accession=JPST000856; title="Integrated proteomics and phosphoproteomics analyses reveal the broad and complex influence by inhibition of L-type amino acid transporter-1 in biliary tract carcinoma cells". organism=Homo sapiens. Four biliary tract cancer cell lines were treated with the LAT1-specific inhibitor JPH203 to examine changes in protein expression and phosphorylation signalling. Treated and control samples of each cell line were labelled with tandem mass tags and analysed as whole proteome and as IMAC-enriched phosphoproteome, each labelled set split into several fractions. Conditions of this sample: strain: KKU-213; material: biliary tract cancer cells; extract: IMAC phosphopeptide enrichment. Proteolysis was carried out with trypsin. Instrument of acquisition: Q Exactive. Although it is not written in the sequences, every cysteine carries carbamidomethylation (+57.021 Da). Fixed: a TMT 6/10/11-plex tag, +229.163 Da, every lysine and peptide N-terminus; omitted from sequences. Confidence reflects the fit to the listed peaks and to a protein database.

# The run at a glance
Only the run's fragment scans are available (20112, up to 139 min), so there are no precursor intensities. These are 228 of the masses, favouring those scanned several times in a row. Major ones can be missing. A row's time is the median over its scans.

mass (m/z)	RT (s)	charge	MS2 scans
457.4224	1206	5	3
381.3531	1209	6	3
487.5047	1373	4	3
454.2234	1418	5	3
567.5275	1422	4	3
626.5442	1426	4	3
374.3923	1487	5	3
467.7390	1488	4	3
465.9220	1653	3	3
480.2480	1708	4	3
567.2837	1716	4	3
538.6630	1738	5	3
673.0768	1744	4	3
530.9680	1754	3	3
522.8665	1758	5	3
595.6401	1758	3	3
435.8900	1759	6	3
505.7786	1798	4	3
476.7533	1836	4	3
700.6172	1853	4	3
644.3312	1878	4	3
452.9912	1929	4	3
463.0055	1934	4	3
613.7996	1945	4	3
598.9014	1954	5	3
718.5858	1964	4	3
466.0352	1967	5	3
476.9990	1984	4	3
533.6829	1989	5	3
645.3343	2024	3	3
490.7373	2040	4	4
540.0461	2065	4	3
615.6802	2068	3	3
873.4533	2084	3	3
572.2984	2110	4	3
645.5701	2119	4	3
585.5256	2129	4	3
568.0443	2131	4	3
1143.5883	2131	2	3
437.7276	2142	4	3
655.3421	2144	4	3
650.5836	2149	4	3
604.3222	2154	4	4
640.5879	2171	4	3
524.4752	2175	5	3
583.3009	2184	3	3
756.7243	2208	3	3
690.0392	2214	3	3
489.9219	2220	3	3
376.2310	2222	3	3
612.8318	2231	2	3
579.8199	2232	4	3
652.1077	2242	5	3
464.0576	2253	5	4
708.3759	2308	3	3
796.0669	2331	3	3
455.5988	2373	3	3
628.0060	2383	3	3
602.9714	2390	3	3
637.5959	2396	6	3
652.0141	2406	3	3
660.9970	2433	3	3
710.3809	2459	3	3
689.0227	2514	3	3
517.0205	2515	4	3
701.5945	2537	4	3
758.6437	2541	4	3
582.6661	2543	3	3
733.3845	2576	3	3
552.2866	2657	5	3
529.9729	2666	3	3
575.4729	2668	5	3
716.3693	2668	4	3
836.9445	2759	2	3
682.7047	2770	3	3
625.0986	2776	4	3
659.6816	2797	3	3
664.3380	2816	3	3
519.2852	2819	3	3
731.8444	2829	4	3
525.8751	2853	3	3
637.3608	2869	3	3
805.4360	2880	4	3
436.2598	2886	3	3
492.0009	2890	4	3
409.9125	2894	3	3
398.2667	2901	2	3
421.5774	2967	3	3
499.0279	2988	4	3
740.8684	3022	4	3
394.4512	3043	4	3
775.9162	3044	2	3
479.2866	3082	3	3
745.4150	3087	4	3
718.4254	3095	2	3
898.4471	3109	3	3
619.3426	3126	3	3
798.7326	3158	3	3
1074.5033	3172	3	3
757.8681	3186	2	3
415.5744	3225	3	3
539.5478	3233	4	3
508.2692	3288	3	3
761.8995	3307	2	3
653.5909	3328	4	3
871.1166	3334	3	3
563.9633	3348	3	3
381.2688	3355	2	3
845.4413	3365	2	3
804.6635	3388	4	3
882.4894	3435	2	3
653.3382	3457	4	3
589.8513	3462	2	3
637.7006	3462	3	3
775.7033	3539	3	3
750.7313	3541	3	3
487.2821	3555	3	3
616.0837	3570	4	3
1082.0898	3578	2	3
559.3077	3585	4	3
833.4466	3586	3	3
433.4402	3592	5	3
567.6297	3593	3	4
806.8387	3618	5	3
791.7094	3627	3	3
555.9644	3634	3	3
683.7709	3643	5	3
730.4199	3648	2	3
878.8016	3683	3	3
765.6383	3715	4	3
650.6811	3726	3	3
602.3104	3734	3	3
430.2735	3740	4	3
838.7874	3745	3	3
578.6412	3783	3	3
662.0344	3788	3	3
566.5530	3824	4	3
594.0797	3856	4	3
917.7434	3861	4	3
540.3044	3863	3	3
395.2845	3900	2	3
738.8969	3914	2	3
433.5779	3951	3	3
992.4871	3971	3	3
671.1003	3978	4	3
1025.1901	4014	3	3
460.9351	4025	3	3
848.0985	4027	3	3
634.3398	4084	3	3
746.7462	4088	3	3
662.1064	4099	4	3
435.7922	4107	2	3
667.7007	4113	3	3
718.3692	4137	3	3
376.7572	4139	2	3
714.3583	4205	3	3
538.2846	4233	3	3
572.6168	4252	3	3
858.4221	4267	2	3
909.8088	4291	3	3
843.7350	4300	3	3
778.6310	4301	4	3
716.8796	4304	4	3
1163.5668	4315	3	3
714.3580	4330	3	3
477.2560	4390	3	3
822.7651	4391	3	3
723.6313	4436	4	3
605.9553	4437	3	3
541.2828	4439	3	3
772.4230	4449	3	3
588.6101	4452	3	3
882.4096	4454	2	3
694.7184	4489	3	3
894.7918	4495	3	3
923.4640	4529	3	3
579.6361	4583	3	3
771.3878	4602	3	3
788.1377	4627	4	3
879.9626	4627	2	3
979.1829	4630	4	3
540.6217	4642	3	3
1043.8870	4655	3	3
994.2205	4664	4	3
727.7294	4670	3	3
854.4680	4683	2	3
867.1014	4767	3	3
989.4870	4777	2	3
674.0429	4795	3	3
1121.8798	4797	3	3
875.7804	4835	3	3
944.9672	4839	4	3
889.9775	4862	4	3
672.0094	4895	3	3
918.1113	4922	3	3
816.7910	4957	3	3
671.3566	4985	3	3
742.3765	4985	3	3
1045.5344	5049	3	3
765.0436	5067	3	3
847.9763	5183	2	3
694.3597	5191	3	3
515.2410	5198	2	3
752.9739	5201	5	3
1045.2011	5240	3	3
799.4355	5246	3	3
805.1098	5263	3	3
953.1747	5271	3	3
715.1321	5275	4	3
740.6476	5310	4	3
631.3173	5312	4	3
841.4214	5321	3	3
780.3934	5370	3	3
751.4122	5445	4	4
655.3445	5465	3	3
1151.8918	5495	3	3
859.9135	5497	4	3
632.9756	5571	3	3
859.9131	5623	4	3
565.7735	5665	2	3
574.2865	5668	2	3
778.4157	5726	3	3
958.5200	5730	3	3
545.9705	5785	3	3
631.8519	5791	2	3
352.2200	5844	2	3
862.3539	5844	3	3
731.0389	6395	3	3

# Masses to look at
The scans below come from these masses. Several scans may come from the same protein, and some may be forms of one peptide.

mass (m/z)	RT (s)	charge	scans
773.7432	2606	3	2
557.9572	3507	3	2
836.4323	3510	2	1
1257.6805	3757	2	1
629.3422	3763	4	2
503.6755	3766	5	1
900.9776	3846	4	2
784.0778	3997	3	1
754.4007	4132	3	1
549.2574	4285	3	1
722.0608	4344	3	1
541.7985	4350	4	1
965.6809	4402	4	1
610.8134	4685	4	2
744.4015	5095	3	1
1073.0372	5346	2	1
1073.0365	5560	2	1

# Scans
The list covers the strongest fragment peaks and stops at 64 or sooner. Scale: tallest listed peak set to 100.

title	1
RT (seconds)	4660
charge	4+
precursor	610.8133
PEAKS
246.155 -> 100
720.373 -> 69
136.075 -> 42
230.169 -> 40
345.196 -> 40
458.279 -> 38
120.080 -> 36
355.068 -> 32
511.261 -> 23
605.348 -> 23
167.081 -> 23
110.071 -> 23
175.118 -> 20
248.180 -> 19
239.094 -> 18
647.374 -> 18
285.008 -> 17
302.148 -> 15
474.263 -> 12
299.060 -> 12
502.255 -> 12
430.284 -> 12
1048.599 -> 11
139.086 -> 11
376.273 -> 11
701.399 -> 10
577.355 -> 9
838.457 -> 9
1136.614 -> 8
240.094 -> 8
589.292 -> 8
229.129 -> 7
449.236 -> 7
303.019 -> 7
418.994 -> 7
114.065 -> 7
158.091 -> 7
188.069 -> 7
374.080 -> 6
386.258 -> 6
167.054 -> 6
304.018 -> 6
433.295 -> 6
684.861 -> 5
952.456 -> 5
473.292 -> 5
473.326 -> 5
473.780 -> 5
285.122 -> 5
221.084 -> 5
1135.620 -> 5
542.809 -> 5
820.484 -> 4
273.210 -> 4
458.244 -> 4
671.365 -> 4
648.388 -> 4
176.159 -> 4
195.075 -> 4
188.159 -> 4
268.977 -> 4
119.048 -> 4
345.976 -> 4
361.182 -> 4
Peak assignments: y1 at 175.118 | y2 at 246.155 | y3 at 361.182 | y4 at 474.263 | y5 at 589.292 | y6++ at 473.780 | y9++ at 647.374 | b1 at 345.196 | b2 at 458.279 | b3 at 605.348 | b4 at 720.373 | y1-NH3 at 158.091 | y2-NH3 at 229.129 | a2 at 430.284 | a3 at 577.355 | internal-KN[Deamidated] at 473.292 | internal-KN[Deamidated]LD at 701.399 | internal-PLHKN[Deamidated] at 820.484 | imm H at 110.071 | imm F at 120.080 | imm Y at 136.075 | cleaved tag at 230.169
ID: DLFDY[Phospho]SPPLHKN[Deamidated]LDAR (very likely)

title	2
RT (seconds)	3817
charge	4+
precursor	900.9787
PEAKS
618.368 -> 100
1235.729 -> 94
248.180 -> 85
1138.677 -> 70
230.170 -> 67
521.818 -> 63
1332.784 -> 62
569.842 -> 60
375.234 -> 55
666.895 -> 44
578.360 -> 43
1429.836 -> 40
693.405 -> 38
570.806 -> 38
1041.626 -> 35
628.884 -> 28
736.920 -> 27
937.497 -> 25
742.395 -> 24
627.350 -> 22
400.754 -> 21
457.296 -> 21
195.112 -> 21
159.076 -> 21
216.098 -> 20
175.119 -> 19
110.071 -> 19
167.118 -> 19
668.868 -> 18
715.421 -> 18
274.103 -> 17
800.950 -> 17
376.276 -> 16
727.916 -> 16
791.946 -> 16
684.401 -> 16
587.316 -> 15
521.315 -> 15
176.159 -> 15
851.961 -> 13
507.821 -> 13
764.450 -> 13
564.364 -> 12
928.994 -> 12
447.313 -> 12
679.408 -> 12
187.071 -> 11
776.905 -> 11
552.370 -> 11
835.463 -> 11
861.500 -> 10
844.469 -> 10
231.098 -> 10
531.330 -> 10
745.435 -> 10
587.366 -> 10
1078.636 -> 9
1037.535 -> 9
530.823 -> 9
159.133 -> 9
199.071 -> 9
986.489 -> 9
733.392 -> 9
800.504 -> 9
Peak assignments: y1 at 175.119 | y3 at 375.234 | y5 at 587.316 | y7 at 1041.626 | y7++ at 521.315 | y8 at 1138.677 | y8++ at 569.842 | y9 at 1235.729 | y9++ at 618.368 | y10 at 1332.784 | y10++ at 666.895 | y11 at 1429.836 | y11++ at 715.421 | b6++ at 570.806 | b7++ at 627.350 | b9++ at 742.395 | b14++ at 986.489 | b4-H3PO4 at 800.504 | b4-H3PO4++ at 400.754 | b5-H3PO4++ at 457.296 | b6-H3PO4++ at 521.818 | b7-H3PO4++ at 578.360 | b8-H3PO4++ at 628.884 | b8-H2O++ at 668.868 | b9-H3PO4++ at 693.405 | b9-H2O++ at 733.392 | b10-H3PO4++ at 736.920 | b10-H2O++ at 776.905 | b11-H3PO4++ at 800.950 | b12-H3PO4++ at 844.469 | b14-H3PO4++ at 937.497 | b16-H3PO4++ at 1037.535 | internal-SA at 159.076 | internal-PP-CO at 167.118 | internal-AD at 187.071 | internal-PP at 195.112 | internal-SQ at 216.098 | internal-TE at 231.098 | internal-SAD at 274.103 | internal-PPK at 552.370 | internal-PPKPD at 764.450 | internal-PPPKPD at 861.500 | cleaved tag at 230.170
ID: S[Phospho]KGSLEITESQSADAEPPPPPKPDLSR (very likely) / SKGS[Phospho]LEITESQSADAEPPPPPKPDLSR (long shot)
The fragments leave the site open.

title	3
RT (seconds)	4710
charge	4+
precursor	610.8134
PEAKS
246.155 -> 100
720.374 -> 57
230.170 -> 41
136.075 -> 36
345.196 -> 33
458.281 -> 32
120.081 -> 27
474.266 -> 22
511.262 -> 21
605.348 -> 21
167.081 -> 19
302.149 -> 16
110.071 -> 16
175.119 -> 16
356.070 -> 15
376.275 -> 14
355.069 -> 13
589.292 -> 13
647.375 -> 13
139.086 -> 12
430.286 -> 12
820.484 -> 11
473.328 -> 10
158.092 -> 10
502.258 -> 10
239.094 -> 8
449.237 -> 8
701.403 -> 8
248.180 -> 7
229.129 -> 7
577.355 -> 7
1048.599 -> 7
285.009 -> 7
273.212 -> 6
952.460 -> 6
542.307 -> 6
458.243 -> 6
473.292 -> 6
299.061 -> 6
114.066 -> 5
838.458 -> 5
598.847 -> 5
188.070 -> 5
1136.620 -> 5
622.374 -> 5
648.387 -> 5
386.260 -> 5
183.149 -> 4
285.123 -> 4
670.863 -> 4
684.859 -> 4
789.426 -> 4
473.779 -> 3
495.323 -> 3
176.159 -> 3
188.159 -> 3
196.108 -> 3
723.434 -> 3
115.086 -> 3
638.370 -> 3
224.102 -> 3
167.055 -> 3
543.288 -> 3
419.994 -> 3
Same precursor as scan 1. Shared peaks include scan 1's b3, b4, y1, y2, y4, y5, y6++ and y9++.
Peak assignments: y1 at 175.119 | y2 at 246.155 | y4 at 474.266 | y5 at 589.292 | y6++ at 473.779 | y7++ at 542.307 | y8++ at 598.847 | y9++ at 647.375 | b1 at 345.196 | b2 at 458.281 | b3 at 605.348 | b4 at 720.374 | y1-NH3 at 158.092 | y2-NH3 at 229.129 | y9-H2O++ at 638.370 | a2 at 430.286 | a3 at 577.355 | internal-KN[Deamidated] at 473.292 | internal-HK at 495.323 | internal-KN[Deamidated]LD at 701.403 | internal-LHKN[Deamidated] at 723.434 | internal-PLHKN[Deamidated] at 820.484 | imm H at 110.071 | imm F at 120.081 | imm Y at 136.075 | cleaved tag at 230.170
ID: DLFDY[Phospho]SPPLHKN[Deamidated]LDAR (very likely)

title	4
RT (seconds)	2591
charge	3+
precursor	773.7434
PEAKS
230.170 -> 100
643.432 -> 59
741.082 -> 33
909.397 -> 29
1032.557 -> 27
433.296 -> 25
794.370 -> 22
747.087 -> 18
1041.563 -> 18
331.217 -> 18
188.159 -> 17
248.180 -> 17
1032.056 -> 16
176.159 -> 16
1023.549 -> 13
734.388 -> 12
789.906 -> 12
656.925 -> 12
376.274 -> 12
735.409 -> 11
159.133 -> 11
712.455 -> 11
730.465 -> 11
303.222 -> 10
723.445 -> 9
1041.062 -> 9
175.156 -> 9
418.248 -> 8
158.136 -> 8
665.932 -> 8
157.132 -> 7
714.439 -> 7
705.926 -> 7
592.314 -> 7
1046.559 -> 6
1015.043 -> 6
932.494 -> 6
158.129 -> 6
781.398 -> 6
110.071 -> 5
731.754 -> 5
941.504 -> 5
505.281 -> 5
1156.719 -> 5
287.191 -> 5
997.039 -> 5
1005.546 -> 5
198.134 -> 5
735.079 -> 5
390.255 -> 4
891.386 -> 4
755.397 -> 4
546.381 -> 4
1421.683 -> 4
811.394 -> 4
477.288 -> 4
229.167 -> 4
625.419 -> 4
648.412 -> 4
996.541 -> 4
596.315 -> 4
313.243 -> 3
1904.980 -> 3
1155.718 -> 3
Peak assignments: y1 at 376.274 | y2 at 433.296 | y3 at 546.381 | y4 at 643.432 | b1 at 331.217 | b2 at 418.248 | b3 at 505.281 | b4 at 592.314 | b6 at 794.370 | b7 at 909.397 | b10++ at 755.397 | y4-H2O at 625.419 | y5-H3PO4 at 712.455 | y8-H3PO4++ at 656.925 | y9-H3PO4++ at 714.439 | b7-H2O at 891.386 | b11-H3PO4++ at 789.906 | a1 at 303.222 | a2 at 390.255 | a3 at 477.288 | parent-H3PO4+++ at 741.082 | cleaved tag at 230.170
ID: TSSSSDDSKRS[Phospho]PLGK (near certain)

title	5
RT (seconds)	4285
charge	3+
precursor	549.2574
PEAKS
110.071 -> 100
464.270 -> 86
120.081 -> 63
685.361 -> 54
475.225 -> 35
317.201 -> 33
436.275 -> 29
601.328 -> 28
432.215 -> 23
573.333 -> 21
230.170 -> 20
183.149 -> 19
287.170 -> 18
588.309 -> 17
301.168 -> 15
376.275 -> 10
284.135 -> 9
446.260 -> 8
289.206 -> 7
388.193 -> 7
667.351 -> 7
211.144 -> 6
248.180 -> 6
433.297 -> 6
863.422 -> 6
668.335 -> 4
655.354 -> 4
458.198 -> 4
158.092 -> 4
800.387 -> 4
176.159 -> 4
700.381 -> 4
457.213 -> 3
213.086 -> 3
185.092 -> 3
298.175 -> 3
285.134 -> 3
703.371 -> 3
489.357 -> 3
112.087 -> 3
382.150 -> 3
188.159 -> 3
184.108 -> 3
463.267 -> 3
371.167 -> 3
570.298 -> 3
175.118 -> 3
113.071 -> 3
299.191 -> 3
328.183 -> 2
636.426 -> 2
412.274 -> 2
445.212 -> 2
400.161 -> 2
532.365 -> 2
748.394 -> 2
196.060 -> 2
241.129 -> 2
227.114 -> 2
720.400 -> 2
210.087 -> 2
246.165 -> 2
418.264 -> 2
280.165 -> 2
Peak assignments: y1 at 175.118 | b1 at 317.201 | b2 at 464.270 | b3 at 601.328 | b3++ at 301.168 | b4 at 748.394 | b5 at 863.422 | b5++ at 432.215 | y1-NH3 at 158.092 | y4-H3PO4 at 388.193 | y5-H3PO4 at 475.225 | y6-H3PO4 at 588.309 | y7-H3PO4 at 685.361 | y8-H3PO4 at 800.387 | b2-H2O at 446.260 | a1 at 289.206 | a2 at 436.275 | a3 at 573.333 | a4 at 720.400 | internal-PL-CO at 183.149 | internal-DP-CO at 185.092 | internal-PL at 211.144 | internal-DP at 213.086 | internal-PLS-H2O at 280.165 | internal-FH at 285.134 | internal-PLS at 298.175 | internal-HFD at 400.161 | imm H at 110.071 | imm R-NH3 at 112.087 | imm F at 120.081 | cleaved tag at 230.170
ID: SFHFDPLSS[Phospho]GSR (toss-up) / SFHFDPLSSGS[Phospho]R (toss-up)
The fragments leave the site open.

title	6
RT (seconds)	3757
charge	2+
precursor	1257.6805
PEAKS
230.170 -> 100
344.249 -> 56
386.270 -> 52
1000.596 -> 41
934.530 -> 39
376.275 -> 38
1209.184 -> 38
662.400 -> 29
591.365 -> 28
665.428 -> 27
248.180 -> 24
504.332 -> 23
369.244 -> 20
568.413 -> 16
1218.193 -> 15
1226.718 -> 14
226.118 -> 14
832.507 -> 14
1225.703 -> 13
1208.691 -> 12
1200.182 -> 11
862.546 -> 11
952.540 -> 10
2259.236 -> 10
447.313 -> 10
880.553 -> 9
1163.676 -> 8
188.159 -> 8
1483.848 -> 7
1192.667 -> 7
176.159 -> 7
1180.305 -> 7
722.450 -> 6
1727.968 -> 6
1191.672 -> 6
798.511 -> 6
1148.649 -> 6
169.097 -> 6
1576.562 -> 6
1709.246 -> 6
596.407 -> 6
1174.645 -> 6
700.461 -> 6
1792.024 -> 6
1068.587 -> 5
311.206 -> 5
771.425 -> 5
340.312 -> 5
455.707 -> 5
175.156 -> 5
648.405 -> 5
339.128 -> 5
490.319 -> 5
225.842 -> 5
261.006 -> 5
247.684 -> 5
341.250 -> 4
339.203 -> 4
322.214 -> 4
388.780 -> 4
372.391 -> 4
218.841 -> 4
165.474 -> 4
Peak assignments: y1 at 376.275 | y2 at 447.313 | y3 at 504.332 | y4 at 591.365 | y5 at 662.400 | y7 at 832.507 | y9 at 1000.596 | y11 at 1225.703 | b1 at 386.270 | b3 at 596.407 | b7 at 952.540 | b4-H2O at 665.428 | b5-H2O at 722.450 | b7-H2O at 934.530 | b10-H3PO4 at 1191.672 | a3 at 568.413 | parent-H3PO4++ at 1208.691 | internal-PA at 169.097 | internal-PQ at 226.118 | internal-PAGL at 339.203 | cleaved tag at 230.170 | b10-H3PO4 iso1 at 1192.667
ID: RPLSGPDVGT[Phospho]PQPAGLASGAK (likely) / RPLS[Phospho]GPDVGTPQPAGLASGAK (long shot)
The fragments leave the site open.

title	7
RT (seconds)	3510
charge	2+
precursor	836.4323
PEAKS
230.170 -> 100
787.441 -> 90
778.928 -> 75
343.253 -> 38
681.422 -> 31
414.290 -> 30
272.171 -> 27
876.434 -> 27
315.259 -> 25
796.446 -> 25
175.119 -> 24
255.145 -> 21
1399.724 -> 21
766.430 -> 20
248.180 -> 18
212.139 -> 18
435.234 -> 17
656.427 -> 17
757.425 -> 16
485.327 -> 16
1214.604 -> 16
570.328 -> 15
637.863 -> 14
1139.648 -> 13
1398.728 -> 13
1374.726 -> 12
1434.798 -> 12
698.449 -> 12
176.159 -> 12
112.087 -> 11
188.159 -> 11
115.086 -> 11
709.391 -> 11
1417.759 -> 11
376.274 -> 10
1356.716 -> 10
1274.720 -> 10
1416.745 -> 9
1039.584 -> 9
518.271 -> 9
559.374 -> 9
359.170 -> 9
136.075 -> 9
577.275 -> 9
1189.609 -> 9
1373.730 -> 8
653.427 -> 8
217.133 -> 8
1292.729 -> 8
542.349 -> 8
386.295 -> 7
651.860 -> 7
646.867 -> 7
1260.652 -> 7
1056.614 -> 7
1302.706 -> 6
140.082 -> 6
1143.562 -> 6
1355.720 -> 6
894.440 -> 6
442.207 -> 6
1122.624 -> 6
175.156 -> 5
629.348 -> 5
Peak assignments: y1 at 175.119 | y2 at 272.171 | y3 at 435.234 | b1 at 343.253 | b2 at 414.290 | b3 at 485.327 | b4 at 542.349 | b5 at 698.449 | b8 at 1056.614 | y2-NH3 at 255.145 | y4-H3PO4 at 518.271 | y7-H3PO4 at 876.434 | b5-NH3 at 681.422 | b8-NH3 at 1039.584 | b9-H3PO4 at 1139.648 | b9-H3PO4++ at 570.328 | b10-H3PO4 at 1302.706 | b10-H3PO4++ at 651.860 | a1 at 315.259 | a2 at 386.295 | parent-H3PO4++ at 787.441 | internal-PFN at 359.170 | imm R-NH3 at 112.087 | imm Y at 136.075 | cleaved tag at 230.170
ID: LAAGRPFNT[Phospho]YPR (near certain)

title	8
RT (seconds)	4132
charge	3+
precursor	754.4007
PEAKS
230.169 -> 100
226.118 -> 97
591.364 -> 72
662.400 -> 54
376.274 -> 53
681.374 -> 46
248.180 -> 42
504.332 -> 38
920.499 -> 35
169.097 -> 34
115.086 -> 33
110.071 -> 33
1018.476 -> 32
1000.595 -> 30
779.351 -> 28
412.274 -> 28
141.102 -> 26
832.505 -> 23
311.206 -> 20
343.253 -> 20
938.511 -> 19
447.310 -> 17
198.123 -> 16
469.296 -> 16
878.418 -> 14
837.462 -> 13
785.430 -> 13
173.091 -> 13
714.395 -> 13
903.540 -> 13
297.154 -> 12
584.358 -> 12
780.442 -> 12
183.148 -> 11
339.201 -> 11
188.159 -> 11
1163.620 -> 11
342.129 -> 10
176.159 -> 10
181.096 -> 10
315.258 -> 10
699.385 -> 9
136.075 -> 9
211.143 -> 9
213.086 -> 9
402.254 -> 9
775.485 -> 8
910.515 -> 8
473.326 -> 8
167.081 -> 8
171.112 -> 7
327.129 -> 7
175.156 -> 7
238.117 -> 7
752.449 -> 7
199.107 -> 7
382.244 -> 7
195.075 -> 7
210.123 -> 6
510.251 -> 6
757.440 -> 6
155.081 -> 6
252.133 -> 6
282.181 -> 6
Peak assignments: y1 at 376.274 | y2 at 447.310 | y3 at 504.332 | y4 at 591.364 | y5 at 662.400 | y6 at 775.485 | y7 at 832.505 | y8 at 903.540 | y9 at 1000.595 | b1 at 343.253 | b2 at 510.251 | b5 at 779.351 | b6 at 878.418 | b2-H3PO4 at 412.274 | b3-H3PO4 at 469.296 | b5-H3PO4 at 681.374 | b6-H3PO4 at 780.442 | b7-H3PO4 at 837.462 | b8-H3PO4 at 938.511 | b8-H2O at 1018.476 | b10-H3PO4 at 1163.620 | a1 at 315.258 | internal-PA-CO at 141.102 | internal-GP at 155.081 | internal-PA at 169.097 | internal-GL at 171.112 | internal-TP-H2O at 181.096 | internal-PQ-CO at 198.123 | internal-TP at 199.107 | internal-PD at 213.086 | internal-PQ at 226.118 | internal-QPA at 297.154 | internal-PAGL at 339.201 | cleaved tag at 230.169
ID: LS[Phospho]GPDVGTPQPAGLASGAK (near certain)

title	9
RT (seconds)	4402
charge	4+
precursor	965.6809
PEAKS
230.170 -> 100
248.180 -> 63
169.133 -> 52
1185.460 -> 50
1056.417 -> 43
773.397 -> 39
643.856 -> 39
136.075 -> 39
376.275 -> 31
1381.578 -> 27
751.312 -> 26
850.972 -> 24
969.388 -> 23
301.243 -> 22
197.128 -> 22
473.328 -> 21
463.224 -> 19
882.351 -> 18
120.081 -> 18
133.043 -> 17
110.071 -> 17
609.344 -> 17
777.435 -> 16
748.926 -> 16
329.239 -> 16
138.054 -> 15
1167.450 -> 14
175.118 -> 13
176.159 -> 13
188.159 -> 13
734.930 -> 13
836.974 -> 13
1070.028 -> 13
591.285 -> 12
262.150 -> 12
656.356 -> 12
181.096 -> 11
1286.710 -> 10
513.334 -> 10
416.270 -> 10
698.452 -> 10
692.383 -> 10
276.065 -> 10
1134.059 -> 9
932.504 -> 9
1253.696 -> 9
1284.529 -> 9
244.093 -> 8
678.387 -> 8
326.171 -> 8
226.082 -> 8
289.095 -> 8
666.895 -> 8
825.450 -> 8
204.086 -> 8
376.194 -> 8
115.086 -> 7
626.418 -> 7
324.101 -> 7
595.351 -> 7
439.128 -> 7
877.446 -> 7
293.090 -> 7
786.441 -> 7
Peak assignments: y1 at 175.118 | y2 at 262.150 | y3 at 376.194 | y4 at 463.224 | y5 at 591.285 | y6 at 751.312 | y7 at 882.351 | y8 at 969.388 | y9 at 1056.417 | y10 at 1185.460 | y11 at 1284.529 | y12 at 1381.578 | b1 at 329.239 | b2 at 416.270 | b5 at 773.397 | b7++ at 609.344 | y10-H2O at 1167.450 | b8-H3PO4 at 1286.710 | b8-H3PO4++ at 643.856 | b9-H3PO4++ at 692.383 | b10-H3PO4++ at 748.926 | b11-H3PO4++ at 777.435 | b12-H3PO4++ at 850.972 | b13-H3PO4++ at 932.504 | b15-H3PO4++ at 1070.028 | b16-H3PO4++ at 1134.059 | a1 at 301.243 | internal-PV-CO at 169.133 | internal-PV at 197.128 | internal-QD at 244.093 | internal-CD at 276.065 | internal-CQ at 289.095 | internal-YC at 324.101 | internal-PVE at 326.171 | internal-YCD at 439.128 | imm F at 120.081 | imm C(cam) at 133.043 | imm Y at 136.075 | cleaved tag at 230.170
ID: VSNQDSKS[Phospho]PLGFYCDQNPVESSMCQSNSR (very likely)

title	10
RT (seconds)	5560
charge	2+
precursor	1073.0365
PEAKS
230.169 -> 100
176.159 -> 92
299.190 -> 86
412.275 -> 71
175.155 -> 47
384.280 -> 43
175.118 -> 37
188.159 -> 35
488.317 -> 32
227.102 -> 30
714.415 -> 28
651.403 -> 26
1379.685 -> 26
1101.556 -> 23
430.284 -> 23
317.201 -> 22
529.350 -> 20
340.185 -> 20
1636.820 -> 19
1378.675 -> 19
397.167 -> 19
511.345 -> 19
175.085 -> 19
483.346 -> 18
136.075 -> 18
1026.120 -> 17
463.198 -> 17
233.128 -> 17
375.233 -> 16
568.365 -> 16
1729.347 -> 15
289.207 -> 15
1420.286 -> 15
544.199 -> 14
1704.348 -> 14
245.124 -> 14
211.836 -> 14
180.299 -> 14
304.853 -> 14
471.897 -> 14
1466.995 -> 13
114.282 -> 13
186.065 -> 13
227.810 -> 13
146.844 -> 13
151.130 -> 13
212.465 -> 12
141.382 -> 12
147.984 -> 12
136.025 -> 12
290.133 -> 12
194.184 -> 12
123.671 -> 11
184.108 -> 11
Peak assignments: y1 at 175.118 | y3 at 375.233 | y4 at 488.317 | y6 at 714.415 | y11 at 1378.675 | b1 at 397.167 | y2-NH3 at 245.124 | b2-H3PO4 at 412.275 | b3-H3PO4 at 511.345 | b4-H3PO4 at 568.365 | internal-PEL at 340.185 | imm Y at 136.075 | cleaved tag at 230.169 | y11 iso1 at 1379.685
ID: S[Phospho]LVGTPYWM[Oxidation]APELISR (likely) / SLVGT[Phospho]PYWM[Oxidation]APELISR (long shot)
The fragments leave the site open.

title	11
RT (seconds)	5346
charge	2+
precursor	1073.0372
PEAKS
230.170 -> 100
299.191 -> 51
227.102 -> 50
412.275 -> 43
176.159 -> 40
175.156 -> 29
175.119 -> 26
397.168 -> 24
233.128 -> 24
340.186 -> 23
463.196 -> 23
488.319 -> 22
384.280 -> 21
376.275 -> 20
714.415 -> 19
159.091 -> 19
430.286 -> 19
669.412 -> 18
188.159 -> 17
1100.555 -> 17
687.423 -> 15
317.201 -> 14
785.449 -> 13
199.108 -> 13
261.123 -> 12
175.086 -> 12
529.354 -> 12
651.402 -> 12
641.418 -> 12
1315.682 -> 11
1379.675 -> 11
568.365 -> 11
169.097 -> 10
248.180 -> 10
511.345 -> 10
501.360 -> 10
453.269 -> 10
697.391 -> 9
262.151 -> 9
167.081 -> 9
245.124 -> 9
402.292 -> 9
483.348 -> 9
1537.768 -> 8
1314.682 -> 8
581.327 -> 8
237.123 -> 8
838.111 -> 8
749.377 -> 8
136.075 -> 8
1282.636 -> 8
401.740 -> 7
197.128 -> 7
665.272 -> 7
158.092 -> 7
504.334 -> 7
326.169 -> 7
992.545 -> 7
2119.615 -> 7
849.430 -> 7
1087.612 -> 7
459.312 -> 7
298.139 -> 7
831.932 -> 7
Peak assignments: y1 at 175.119 | y2 at 262.151 | y4 at 488.319 | y6 at 714.415 | y7 at 785.449 | b1 at 397.168 | y1-NH3 at 158.092 | y2-NH3 at 245.124 | y6-NH3 at 697.391 | y9-H2O at 1100.555 | y11-CH4SO at 1314.682 | b2-H3PO4 at 412.275 | b3-H3PO4 at 511.345 | b4-H3PO4 at 568.365 | b5-H3PO4 at 669.412 | b5-H2O at 749.377 | a3 at 581.327 | internal-APE at 298.139 | internal-PEL at 340.186 | internal-PELI at 453.269 | internal-PYWM[Oxidation]A at 665.272 | imm Y at 136.075 | imm W at 159.091 | cleaved tag at 230.170 | y11-CH4SO iso1 at 1315.682
ID: S[Phospho]LVGTPYWM[Oxidation]APELISR (likely) / SLVGTPY[Phospho]WM[Oxidation]APELISR (long shot) / SLVGT[Phospho]PYWM[Oxidation]APELISR (long shot)
The fragments leave the site open.

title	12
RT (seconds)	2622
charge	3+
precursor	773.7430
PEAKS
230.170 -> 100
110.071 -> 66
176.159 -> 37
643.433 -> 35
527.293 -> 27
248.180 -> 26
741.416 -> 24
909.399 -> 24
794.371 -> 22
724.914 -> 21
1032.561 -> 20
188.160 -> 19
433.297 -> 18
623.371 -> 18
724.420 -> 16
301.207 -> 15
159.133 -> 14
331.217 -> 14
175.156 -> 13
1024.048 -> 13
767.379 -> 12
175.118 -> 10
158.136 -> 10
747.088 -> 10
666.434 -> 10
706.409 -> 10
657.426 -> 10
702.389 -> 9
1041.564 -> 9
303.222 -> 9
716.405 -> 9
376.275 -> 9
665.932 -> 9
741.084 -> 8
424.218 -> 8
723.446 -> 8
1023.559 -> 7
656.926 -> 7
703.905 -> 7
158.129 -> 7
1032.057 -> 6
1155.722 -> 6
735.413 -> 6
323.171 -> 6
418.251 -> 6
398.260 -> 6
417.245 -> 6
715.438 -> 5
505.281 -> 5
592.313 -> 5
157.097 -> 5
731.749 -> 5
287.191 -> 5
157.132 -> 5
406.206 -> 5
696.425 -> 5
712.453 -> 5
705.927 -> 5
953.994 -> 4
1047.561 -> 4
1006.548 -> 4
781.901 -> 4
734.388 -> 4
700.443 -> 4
Same precursor as scan 4. Shared peaks include scan 4's b2, b3, b4, b6, b7, y1, y2 and y4.
Peak assignments: y1 at 376.275 | y2 at 433.297 | y4 at 643.433 | b1 at 331.217 | b2 at 418.251 | b3 at 505.281 | b4 at 592.313 | b6 at 794.371 | b7 at 909.399 | y5-H3PO4 at 712.453 | y8-H3PO4++ at 656.926 | a1 at 303.222 | parent-H3PO4+++ at 741.084 | cleaved tag at 230.170 | y8-H3PO4++ iso1 at 657.426
ID: TSSSSDDSKRS[Phospho]PLGK (very likely)

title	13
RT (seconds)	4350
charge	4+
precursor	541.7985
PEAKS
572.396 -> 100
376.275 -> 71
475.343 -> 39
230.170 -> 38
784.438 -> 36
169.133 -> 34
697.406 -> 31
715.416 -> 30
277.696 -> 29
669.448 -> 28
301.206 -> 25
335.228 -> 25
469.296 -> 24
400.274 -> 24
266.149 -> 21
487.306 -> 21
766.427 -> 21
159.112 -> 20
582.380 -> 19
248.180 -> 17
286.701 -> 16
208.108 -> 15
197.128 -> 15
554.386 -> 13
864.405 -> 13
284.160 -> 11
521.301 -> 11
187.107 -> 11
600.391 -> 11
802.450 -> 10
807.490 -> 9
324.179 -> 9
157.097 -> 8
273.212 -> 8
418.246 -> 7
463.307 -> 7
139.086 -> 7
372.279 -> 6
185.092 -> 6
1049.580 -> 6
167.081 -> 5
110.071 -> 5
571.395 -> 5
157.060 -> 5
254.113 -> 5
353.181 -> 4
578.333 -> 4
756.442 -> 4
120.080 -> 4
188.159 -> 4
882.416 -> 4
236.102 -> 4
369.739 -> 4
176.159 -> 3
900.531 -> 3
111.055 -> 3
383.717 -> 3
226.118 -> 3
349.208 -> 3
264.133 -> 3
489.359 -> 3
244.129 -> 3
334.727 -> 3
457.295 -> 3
Peak assignments: y1 at 376.275 | y2 at 475.343 | y3 at 572.396 | y3++ at 286.701 | y4 at 669.448 | y4++ at 335.228 | y7 at 900.531 | b1 at 301.206 | b2 at 400.274 | b3 at 487.306 | b4 at 600.391 | b5 at 715.416 | b6 at 882.416 | y3-H2O at 554.386 | y5-H2O++ at 369.739 | b3-H2O at 469.296 | b4-H2O at 582.380 | b5-H2O at 697.406 | b6-H3PO4 at 784.438 | b6-H2O at 864.405 | a1 at 273.212 | a2 at 372.279 | internal-VG at 157.097 | internal-VS-CO at 159.112 | internal-SP-H2O at 167.081 | internal-PV-CO at 169.133 | internal-SP at 185.092 | internal-VS at 187.107 | internal-PV at 197.128 | internal-SVG-H2O at 226.118 | internal-SVG at 244.129 | internal-PVS-H2O at 266.149 | internal-PVS at 284.160 | cleaved tag at 230.170
ID: AVSLDS[Phospho]PVSVGSSPPVK (toss-up) / AVSLDSPVSVGSS[Phospho]PPVK (long shot) / AVSLDSPVS[Phospho]VGSSPPVK (long shot)
The fragments leave the site open.

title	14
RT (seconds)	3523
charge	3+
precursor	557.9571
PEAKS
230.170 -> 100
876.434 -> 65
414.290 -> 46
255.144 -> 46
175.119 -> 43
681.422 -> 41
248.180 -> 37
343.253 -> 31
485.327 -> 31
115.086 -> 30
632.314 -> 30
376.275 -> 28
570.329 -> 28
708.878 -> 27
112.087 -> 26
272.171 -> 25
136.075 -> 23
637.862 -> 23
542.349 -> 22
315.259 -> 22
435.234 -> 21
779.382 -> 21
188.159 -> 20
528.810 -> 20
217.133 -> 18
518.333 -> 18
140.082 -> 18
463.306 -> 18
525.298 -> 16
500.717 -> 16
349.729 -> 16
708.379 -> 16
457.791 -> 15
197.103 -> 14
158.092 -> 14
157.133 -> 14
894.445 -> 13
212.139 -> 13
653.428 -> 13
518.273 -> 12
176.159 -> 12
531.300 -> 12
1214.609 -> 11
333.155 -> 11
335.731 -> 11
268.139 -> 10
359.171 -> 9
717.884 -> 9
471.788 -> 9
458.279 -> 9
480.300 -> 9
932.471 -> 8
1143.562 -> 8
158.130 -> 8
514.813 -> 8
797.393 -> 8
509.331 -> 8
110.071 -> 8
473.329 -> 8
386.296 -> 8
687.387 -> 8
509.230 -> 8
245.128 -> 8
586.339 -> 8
The same neutral mass as scan 7, at another charge and at about the same time. Recurring here: that scan's b1, b2, b3, b4, y1, y2 and y3.
Peak assignments: y1 at 175.119 | y2 at 272.171 | y3 at 435.234 | b1 at 343.253 | b2 at 414.290 | b3 at 485.327 | b4 at 542.349 | b5++ at 349.729 | b7++ at 471.788 | b8++ at 528.810 | y1-NH3 at 158.092 | y2-NH3 at 255.144 | y4-H3PO4 at 518.273 | y5-H3PO4 at 632.314 | y6-H3PO4 at 779.382 | y7-H3PO4 at 876.434 | b5-NH3 at 681.422 | b9-H3PO4++ at 570.329 | a1 at 315.259 | a2 at 386.296 | parent-H3PO4+++ at 525.298 | internal-PF-CO at 217.133 | internal-PF at 245.128 | internal-PFN at 359.171 | imm R-NH3 at 112.087 | imm Y at 136.075 | cleaved tag at 230.170
ID: LAAGRPFNT[Phospho]YPR (near certain)

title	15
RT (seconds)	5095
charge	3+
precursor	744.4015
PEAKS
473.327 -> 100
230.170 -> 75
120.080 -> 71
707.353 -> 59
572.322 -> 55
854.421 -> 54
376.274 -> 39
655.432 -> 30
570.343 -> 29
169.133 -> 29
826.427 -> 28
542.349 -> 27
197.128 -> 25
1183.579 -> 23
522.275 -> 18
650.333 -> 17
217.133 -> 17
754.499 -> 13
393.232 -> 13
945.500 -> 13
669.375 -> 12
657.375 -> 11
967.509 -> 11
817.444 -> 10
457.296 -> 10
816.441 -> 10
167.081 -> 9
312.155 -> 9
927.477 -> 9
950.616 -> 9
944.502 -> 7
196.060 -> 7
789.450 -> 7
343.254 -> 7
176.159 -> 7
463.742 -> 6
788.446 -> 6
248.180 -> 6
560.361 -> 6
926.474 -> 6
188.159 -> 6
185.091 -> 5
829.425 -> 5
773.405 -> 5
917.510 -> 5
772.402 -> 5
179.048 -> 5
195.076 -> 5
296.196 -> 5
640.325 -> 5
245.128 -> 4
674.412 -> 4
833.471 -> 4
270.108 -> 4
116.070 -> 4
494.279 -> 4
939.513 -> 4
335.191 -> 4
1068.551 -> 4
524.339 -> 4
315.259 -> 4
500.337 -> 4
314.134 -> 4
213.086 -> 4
Peak assignments: y1 at 376.274 | y2 at 473.327 | y3 at 640.325 | b1 at 393.232 | b2 at 522.275 | b3 at 650.333 | b4 at 707.353 | b5 at 854.421 | b6 at 967.509 | b7 at 1068.551 | b8 at 1183.579 | y3-H3PO4 at 542.349 | y3-NH3++ at 312.155 | y4-H3PO4 at 655.432 | y5-H3PO4 at 754.499 | y7-H3PO4 at 950.616 | a2 at 494.279 | a5 at 826.427 | a6 at 939.513 | internal-PV-CO at 169.133 | internal-DP-CO at 185.091 | internal-PV at 197.128 | internal-DP at 213.086 | internal-PVV at 296.196 | internal-TDP at 314.134 | imm F at 120.080 | cleaved tag at 230.170
ID: YEQGFITDPVVLS[Phospho]PK (very likely)

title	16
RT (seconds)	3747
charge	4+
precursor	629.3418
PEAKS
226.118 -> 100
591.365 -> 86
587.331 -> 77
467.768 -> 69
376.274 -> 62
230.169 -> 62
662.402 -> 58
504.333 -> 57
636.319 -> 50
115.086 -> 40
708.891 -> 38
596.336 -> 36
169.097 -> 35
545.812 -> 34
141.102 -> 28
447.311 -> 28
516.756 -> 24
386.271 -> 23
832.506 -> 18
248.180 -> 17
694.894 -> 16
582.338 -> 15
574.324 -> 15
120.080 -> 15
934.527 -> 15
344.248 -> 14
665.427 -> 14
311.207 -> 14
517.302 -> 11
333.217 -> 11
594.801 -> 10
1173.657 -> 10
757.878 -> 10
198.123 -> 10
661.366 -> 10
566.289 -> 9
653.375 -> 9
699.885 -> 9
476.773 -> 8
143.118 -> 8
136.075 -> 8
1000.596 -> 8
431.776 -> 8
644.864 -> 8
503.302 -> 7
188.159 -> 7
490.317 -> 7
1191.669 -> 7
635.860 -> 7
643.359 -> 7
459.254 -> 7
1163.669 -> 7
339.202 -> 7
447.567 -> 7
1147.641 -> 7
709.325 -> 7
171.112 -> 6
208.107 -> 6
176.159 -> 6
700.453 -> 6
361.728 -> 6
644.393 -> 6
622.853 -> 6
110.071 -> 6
Compared with scan 8, the neutral mass is about 253.16 Da heavier. The peaks in common include scan 8's y1, y2, y3, y4, y5, y7 and y9.
Peak assignments: y1 at 376.274 | y2 at 447.311 | y3 at 504.333 | y4 at 591.365 | y5 at 662.402 | y7 at 832.506 | y9 at 1000.596 | b1 at 386.271 | b7++ at 516.756 | b8++ at 566.289 | b9++ at 594.801 | b12++ at 757.878 | y5-H2O at 644.393 | b4-H3PO4 at 665.427 | b4-H3PO4++ at 333.217 | b5-H3PO4++ at 361.728 | b7-H3PO4 at 934.527 | b7-H3PO4++ at 467.768 | b8-H3PO4++ at 517.302 | b9-H3PO4++ at 545.812 | b10-H3PO4 at 1191.669 | b10-H3PO4++ at 596.336 | b10-H2O++ at 636.319 | b11-H3PO4++ at 644.864 | b12-H3PO4++ at 708.891 | internal-PA-CO at 141.102 | internal-GL-CO at 143.118 | internal-PA at 169.097 | internal-GL at 171.112 | internal-PQ-CO at 198.123 | internal-PQ at 226.118 | internal-PAGL at 339.202 | cleaved tag at 230.169
ID: RPLS[Phospho]GPDVGTPQPAGLASGAK (near certain)

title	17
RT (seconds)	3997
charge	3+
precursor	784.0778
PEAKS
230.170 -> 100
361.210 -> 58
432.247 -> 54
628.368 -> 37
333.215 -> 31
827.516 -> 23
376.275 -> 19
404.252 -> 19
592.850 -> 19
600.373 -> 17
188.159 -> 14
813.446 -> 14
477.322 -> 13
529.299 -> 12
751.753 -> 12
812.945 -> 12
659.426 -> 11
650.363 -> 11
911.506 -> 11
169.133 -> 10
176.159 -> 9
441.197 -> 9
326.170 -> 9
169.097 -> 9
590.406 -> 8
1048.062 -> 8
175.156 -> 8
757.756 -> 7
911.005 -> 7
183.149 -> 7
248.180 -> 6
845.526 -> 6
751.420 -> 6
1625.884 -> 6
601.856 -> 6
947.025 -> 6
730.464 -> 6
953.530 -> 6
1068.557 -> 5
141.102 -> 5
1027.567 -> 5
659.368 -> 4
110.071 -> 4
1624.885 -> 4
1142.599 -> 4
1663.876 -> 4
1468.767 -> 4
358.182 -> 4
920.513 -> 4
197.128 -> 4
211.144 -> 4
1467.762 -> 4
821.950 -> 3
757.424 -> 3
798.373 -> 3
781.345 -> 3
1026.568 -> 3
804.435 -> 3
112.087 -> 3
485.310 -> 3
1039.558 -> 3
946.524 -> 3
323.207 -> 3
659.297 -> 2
Peak assignments: y1 at 376.275 | y2 at 477.322 | y3 at 590.406 | b1 at 361.210 | b2 at 432.247 | b3 at 529.299 | b4 at 628.368 | b7 at 953.530 | b8 at 1068.557 | y4-H3PO4 at 659.426 | y5-H3PO4 at 730.464 | y6-H3PO4 at 827.516 | y9-H3PO4++ at 592.850 | y10-H3PO4++ at 650.363 | y13-H3PO4 at 1624.885 | y13-H3PO4++ at 812.945 | y15-H3PO4++ at 911.005 | y16-H3PO4++ at 946.524 | a1 at 333.215 | a2 at 404.252 | a4 at 600.373 | parent-H3PO4+++ at 751.420 | internal-AP-CO at 141.102 | internal-AP at 169.097 | internal-PV-CO at 169.133 | internal-PL-CO at 183.149 | internal-PV at 197.128 | internal-PL at 211.144 | internal-PLD at 326.170 | internal-SNR at 358.182 | internal-PLDD at 441.197 | imm R-NH3 at 112.087 | cleaved tag at 230.170 | parent-H3PO4+++ iso1 at 751.753 | y13-H3PO4++ iso1 at 813.446 | y15-H3PO4++ iso1 at 911.506 | y16-H3PO4++ iso1 at 947.025 | y13-H3PO4 iso1 at 1625.884
ID: MAPVPLDDSNRPAS[Phospho]LTK (likely) / MAPVPLDDS[Phospho]NRPASLTK (long shot)
The fragments leave the site open.

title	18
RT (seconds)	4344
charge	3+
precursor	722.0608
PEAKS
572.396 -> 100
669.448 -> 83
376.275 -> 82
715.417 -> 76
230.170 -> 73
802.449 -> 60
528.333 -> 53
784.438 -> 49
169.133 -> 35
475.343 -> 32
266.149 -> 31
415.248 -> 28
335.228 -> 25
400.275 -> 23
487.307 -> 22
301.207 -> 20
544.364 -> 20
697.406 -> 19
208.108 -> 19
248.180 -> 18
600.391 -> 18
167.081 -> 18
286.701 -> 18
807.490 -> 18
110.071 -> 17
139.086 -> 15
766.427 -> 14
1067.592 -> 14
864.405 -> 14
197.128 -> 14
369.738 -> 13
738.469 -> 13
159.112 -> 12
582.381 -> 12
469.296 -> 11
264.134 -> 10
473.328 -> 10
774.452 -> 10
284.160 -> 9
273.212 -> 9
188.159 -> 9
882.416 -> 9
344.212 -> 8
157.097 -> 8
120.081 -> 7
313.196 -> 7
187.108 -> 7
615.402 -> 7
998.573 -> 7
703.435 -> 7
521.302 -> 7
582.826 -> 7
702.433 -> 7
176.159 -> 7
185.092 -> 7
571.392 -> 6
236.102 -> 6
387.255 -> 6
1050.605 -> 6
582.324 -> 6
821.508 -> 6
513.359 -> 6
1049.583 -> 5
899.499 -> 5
Peak assignments: y1 at 376.275 | y2 at 475.343 | y3 at 572.396 | y3++ at 286.701 | y4 at 669.448 | y4++ at 335.228 | b1 at 301.207 | b2 at 400.275 | b3 at 487.307 | b4 at 600.391 | b5 at 715.417 | b6 at 802.449 | b7 at 899.499 | b8 at 998.573 | y5-H3PO4 at 738.469 | y5-H3PO4++ at 369.738 | b3-H2O at 469.296 | b4-H2O at 582.381 | b5-H2O at 697.406 | b6-H2O at 784.438 | b9-H2O at 1067.592 | a1 at 273.212 | a6 at 774.452 | internal-VG at 157.097 | internal-VS-CO at 159.112 | internal-SP-H2O at 167.081 | internal-PV-CO at 169.133 | internal-SP at 185.092 | internal-VS at 187.108 | internal-PV at 197.128 | internal-SPV-H2O at 266.149 | internal-SPV at 284.160 | cleaved tag at 230.170
ID: AVSLDSPVSVGSS[Phospho]PPVK (very likely)

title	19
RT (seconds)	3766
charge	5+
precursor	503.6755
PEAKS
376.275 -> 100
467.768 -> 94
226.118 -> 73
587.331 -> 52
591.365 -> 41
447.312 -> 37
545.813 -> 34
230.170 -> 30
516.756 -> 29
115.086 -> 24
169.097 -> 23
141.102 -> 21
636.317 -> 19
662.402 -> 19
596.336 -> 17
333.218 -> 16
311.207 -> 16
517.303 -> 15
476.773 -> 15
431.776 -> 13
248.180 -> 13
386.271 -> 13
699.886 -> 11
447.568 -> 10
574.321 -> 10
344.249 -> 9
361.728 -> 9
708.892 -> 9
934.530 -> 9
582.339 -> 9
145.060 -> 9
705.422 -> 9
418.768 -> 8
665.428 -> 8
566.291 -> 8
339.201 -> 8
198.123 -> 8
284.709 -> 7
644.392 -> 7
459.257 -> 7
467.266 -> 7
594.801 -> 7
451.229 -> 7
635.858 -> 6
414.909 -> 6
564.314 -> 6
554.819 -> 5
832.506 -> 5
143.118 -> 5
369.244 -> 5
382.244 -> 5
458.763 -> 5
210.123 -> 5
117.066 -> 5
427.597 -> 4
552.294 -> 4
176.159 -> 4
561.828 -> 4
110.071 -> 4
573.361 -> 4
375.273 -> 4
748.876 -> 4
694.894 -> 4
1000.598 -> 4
Same neutral mass as scan 16, in a different charge state and at about the same time. Shared peaks include scan 16's b8++, b9++, y1, y2, y4, y5, y7 and y9.
Peak assignments: y1 at 376.275 | y2 at 447.312 | y4 at 591.365 | y5 at 662.402 | y7 at 832.506 | y9 at 1000.598 | b1 at 386.271 | b7++ at 516.756 | b8++ at 566.291 | b9++ at 594.801 | y5-H2O at 644.392 | b4-H3PO4 at 665.428 | b4-H3PO4++ at 333.218 | b5-H3PO4++ at 361.728 | b7-H3PO4 at 934.530 | b7-H3PO4++ at 467.768 | b8-H3PO4++ at 517.303 | b9-H3PO4++ at 545.813 | b10-H3PO4++ at 596.336 | b10-H2O++ at 636.317 | b12-H3PO4++ at 708.892 | b12-H2O++ at 748.876 | internal-SG-CO at 117.066 | internal-PA-CO at 141.102 | internal-SG at 145.060 | internal-PA at 169.097 | internal-PQ-CO at 198.123 | internal-PQ at 226.118 | internal-PAGL at 339.201 | internal-PQPAG at 451.229 | internal-PQPAGL at 564.314 | cleaved tag at 230.170
ID: RPLS[Phospho]GPDVGTPQPAGLASGAK (near certain)

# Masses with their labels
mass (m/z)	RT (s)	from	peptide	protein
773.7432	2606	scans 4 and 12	TSSSSDDSKRS[Phospho]PLGK	ZDHHC5
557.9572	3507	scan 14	LAAGRPFNT[Phospho]YPR	PAK4
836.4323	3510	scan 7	LAAGRPFNT[Phospho]YPR	PAK4
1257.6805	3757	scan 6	RPLSGPDVGT[Phospho]PQPAGLASGAK (site uncertain)	PAK4
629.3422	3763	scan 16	RPLS[Phospho]GPDVGTPQPAGLASGAK	PAK4
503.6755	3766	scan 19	RPLS[Phospho]GPDVGTPQPAGLASGAK	PAK4
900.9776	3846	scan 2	S[Phospho]KGSLEITESQSADAEPPPPPKPDLSR (site uncertain)	ZDHHC5
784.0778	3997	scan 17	MAPVPLDDSNRPAS[Phospho]LTK (site uncertain)	BCLAF1
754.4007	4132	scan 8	LS[Phospho]GPDVGTPQPAGLASGAK	PAK4
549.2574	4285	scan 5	SFHFDPLSS[Phospho]GSR (site uncertain)	ZDHHC5
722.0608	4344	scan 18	AVSLDSPVSVGSS[Phospho]PPVK	NCOA3
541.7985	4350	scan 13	AVSLDS[Phospho]PVSVGSSPPVK (site uncertain)	NCOA3
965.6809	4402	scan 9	VSNQDSKS[Phospho]PLGFYCDQNPVESSMCQSNSR	NCOA3
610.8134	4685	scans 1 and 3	DLFDY[Phospho]SPPLHKN[Deamidated]LDAR	BCLAF1
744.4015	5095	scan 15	YEQGFITDPVVLS[Phospho]PK	IMPDH2
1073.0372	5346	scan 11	S[Phospho]LVGTPYWM[Oxidation]APELISR (site uncertain)	PAK4
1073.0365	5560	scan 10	S[Phospho]LVGTPYWM[Oxidation]APELISR (site uncertain)	PAK4

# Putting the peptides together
- Scans 1, 3 and 17: 2 peptides of Bcl-2-associated transcription factor 1 (BCLAF1, Q9NYF8). These scans cover residues 507-522 and 551-567 of its 920 residues.
- Scans 2, 4, 5 and 12: 3 peptides of Palmitoyltransferase ZDHHC5 (ZDHHC5, Q9C0B5). These scans cover residues 296-322, 415-426 and 583-597 of its 715 residues.
- Scans 6, 7, 8, 10, 11, 14, 16 and 19: 4 peptides of Serine/threonine-protein kinase PAK 4 (PAK4, O96013). These scans cover residues 178-210 and 474-489 of its 591 residues.
- Scans 9, 13 and 18: 2 peptides of Nuclear receptor coactivator 3 (NCOA3, Q9Y6Q9). These scans cover residues 562-590 and 855-871 of its 1424 residues.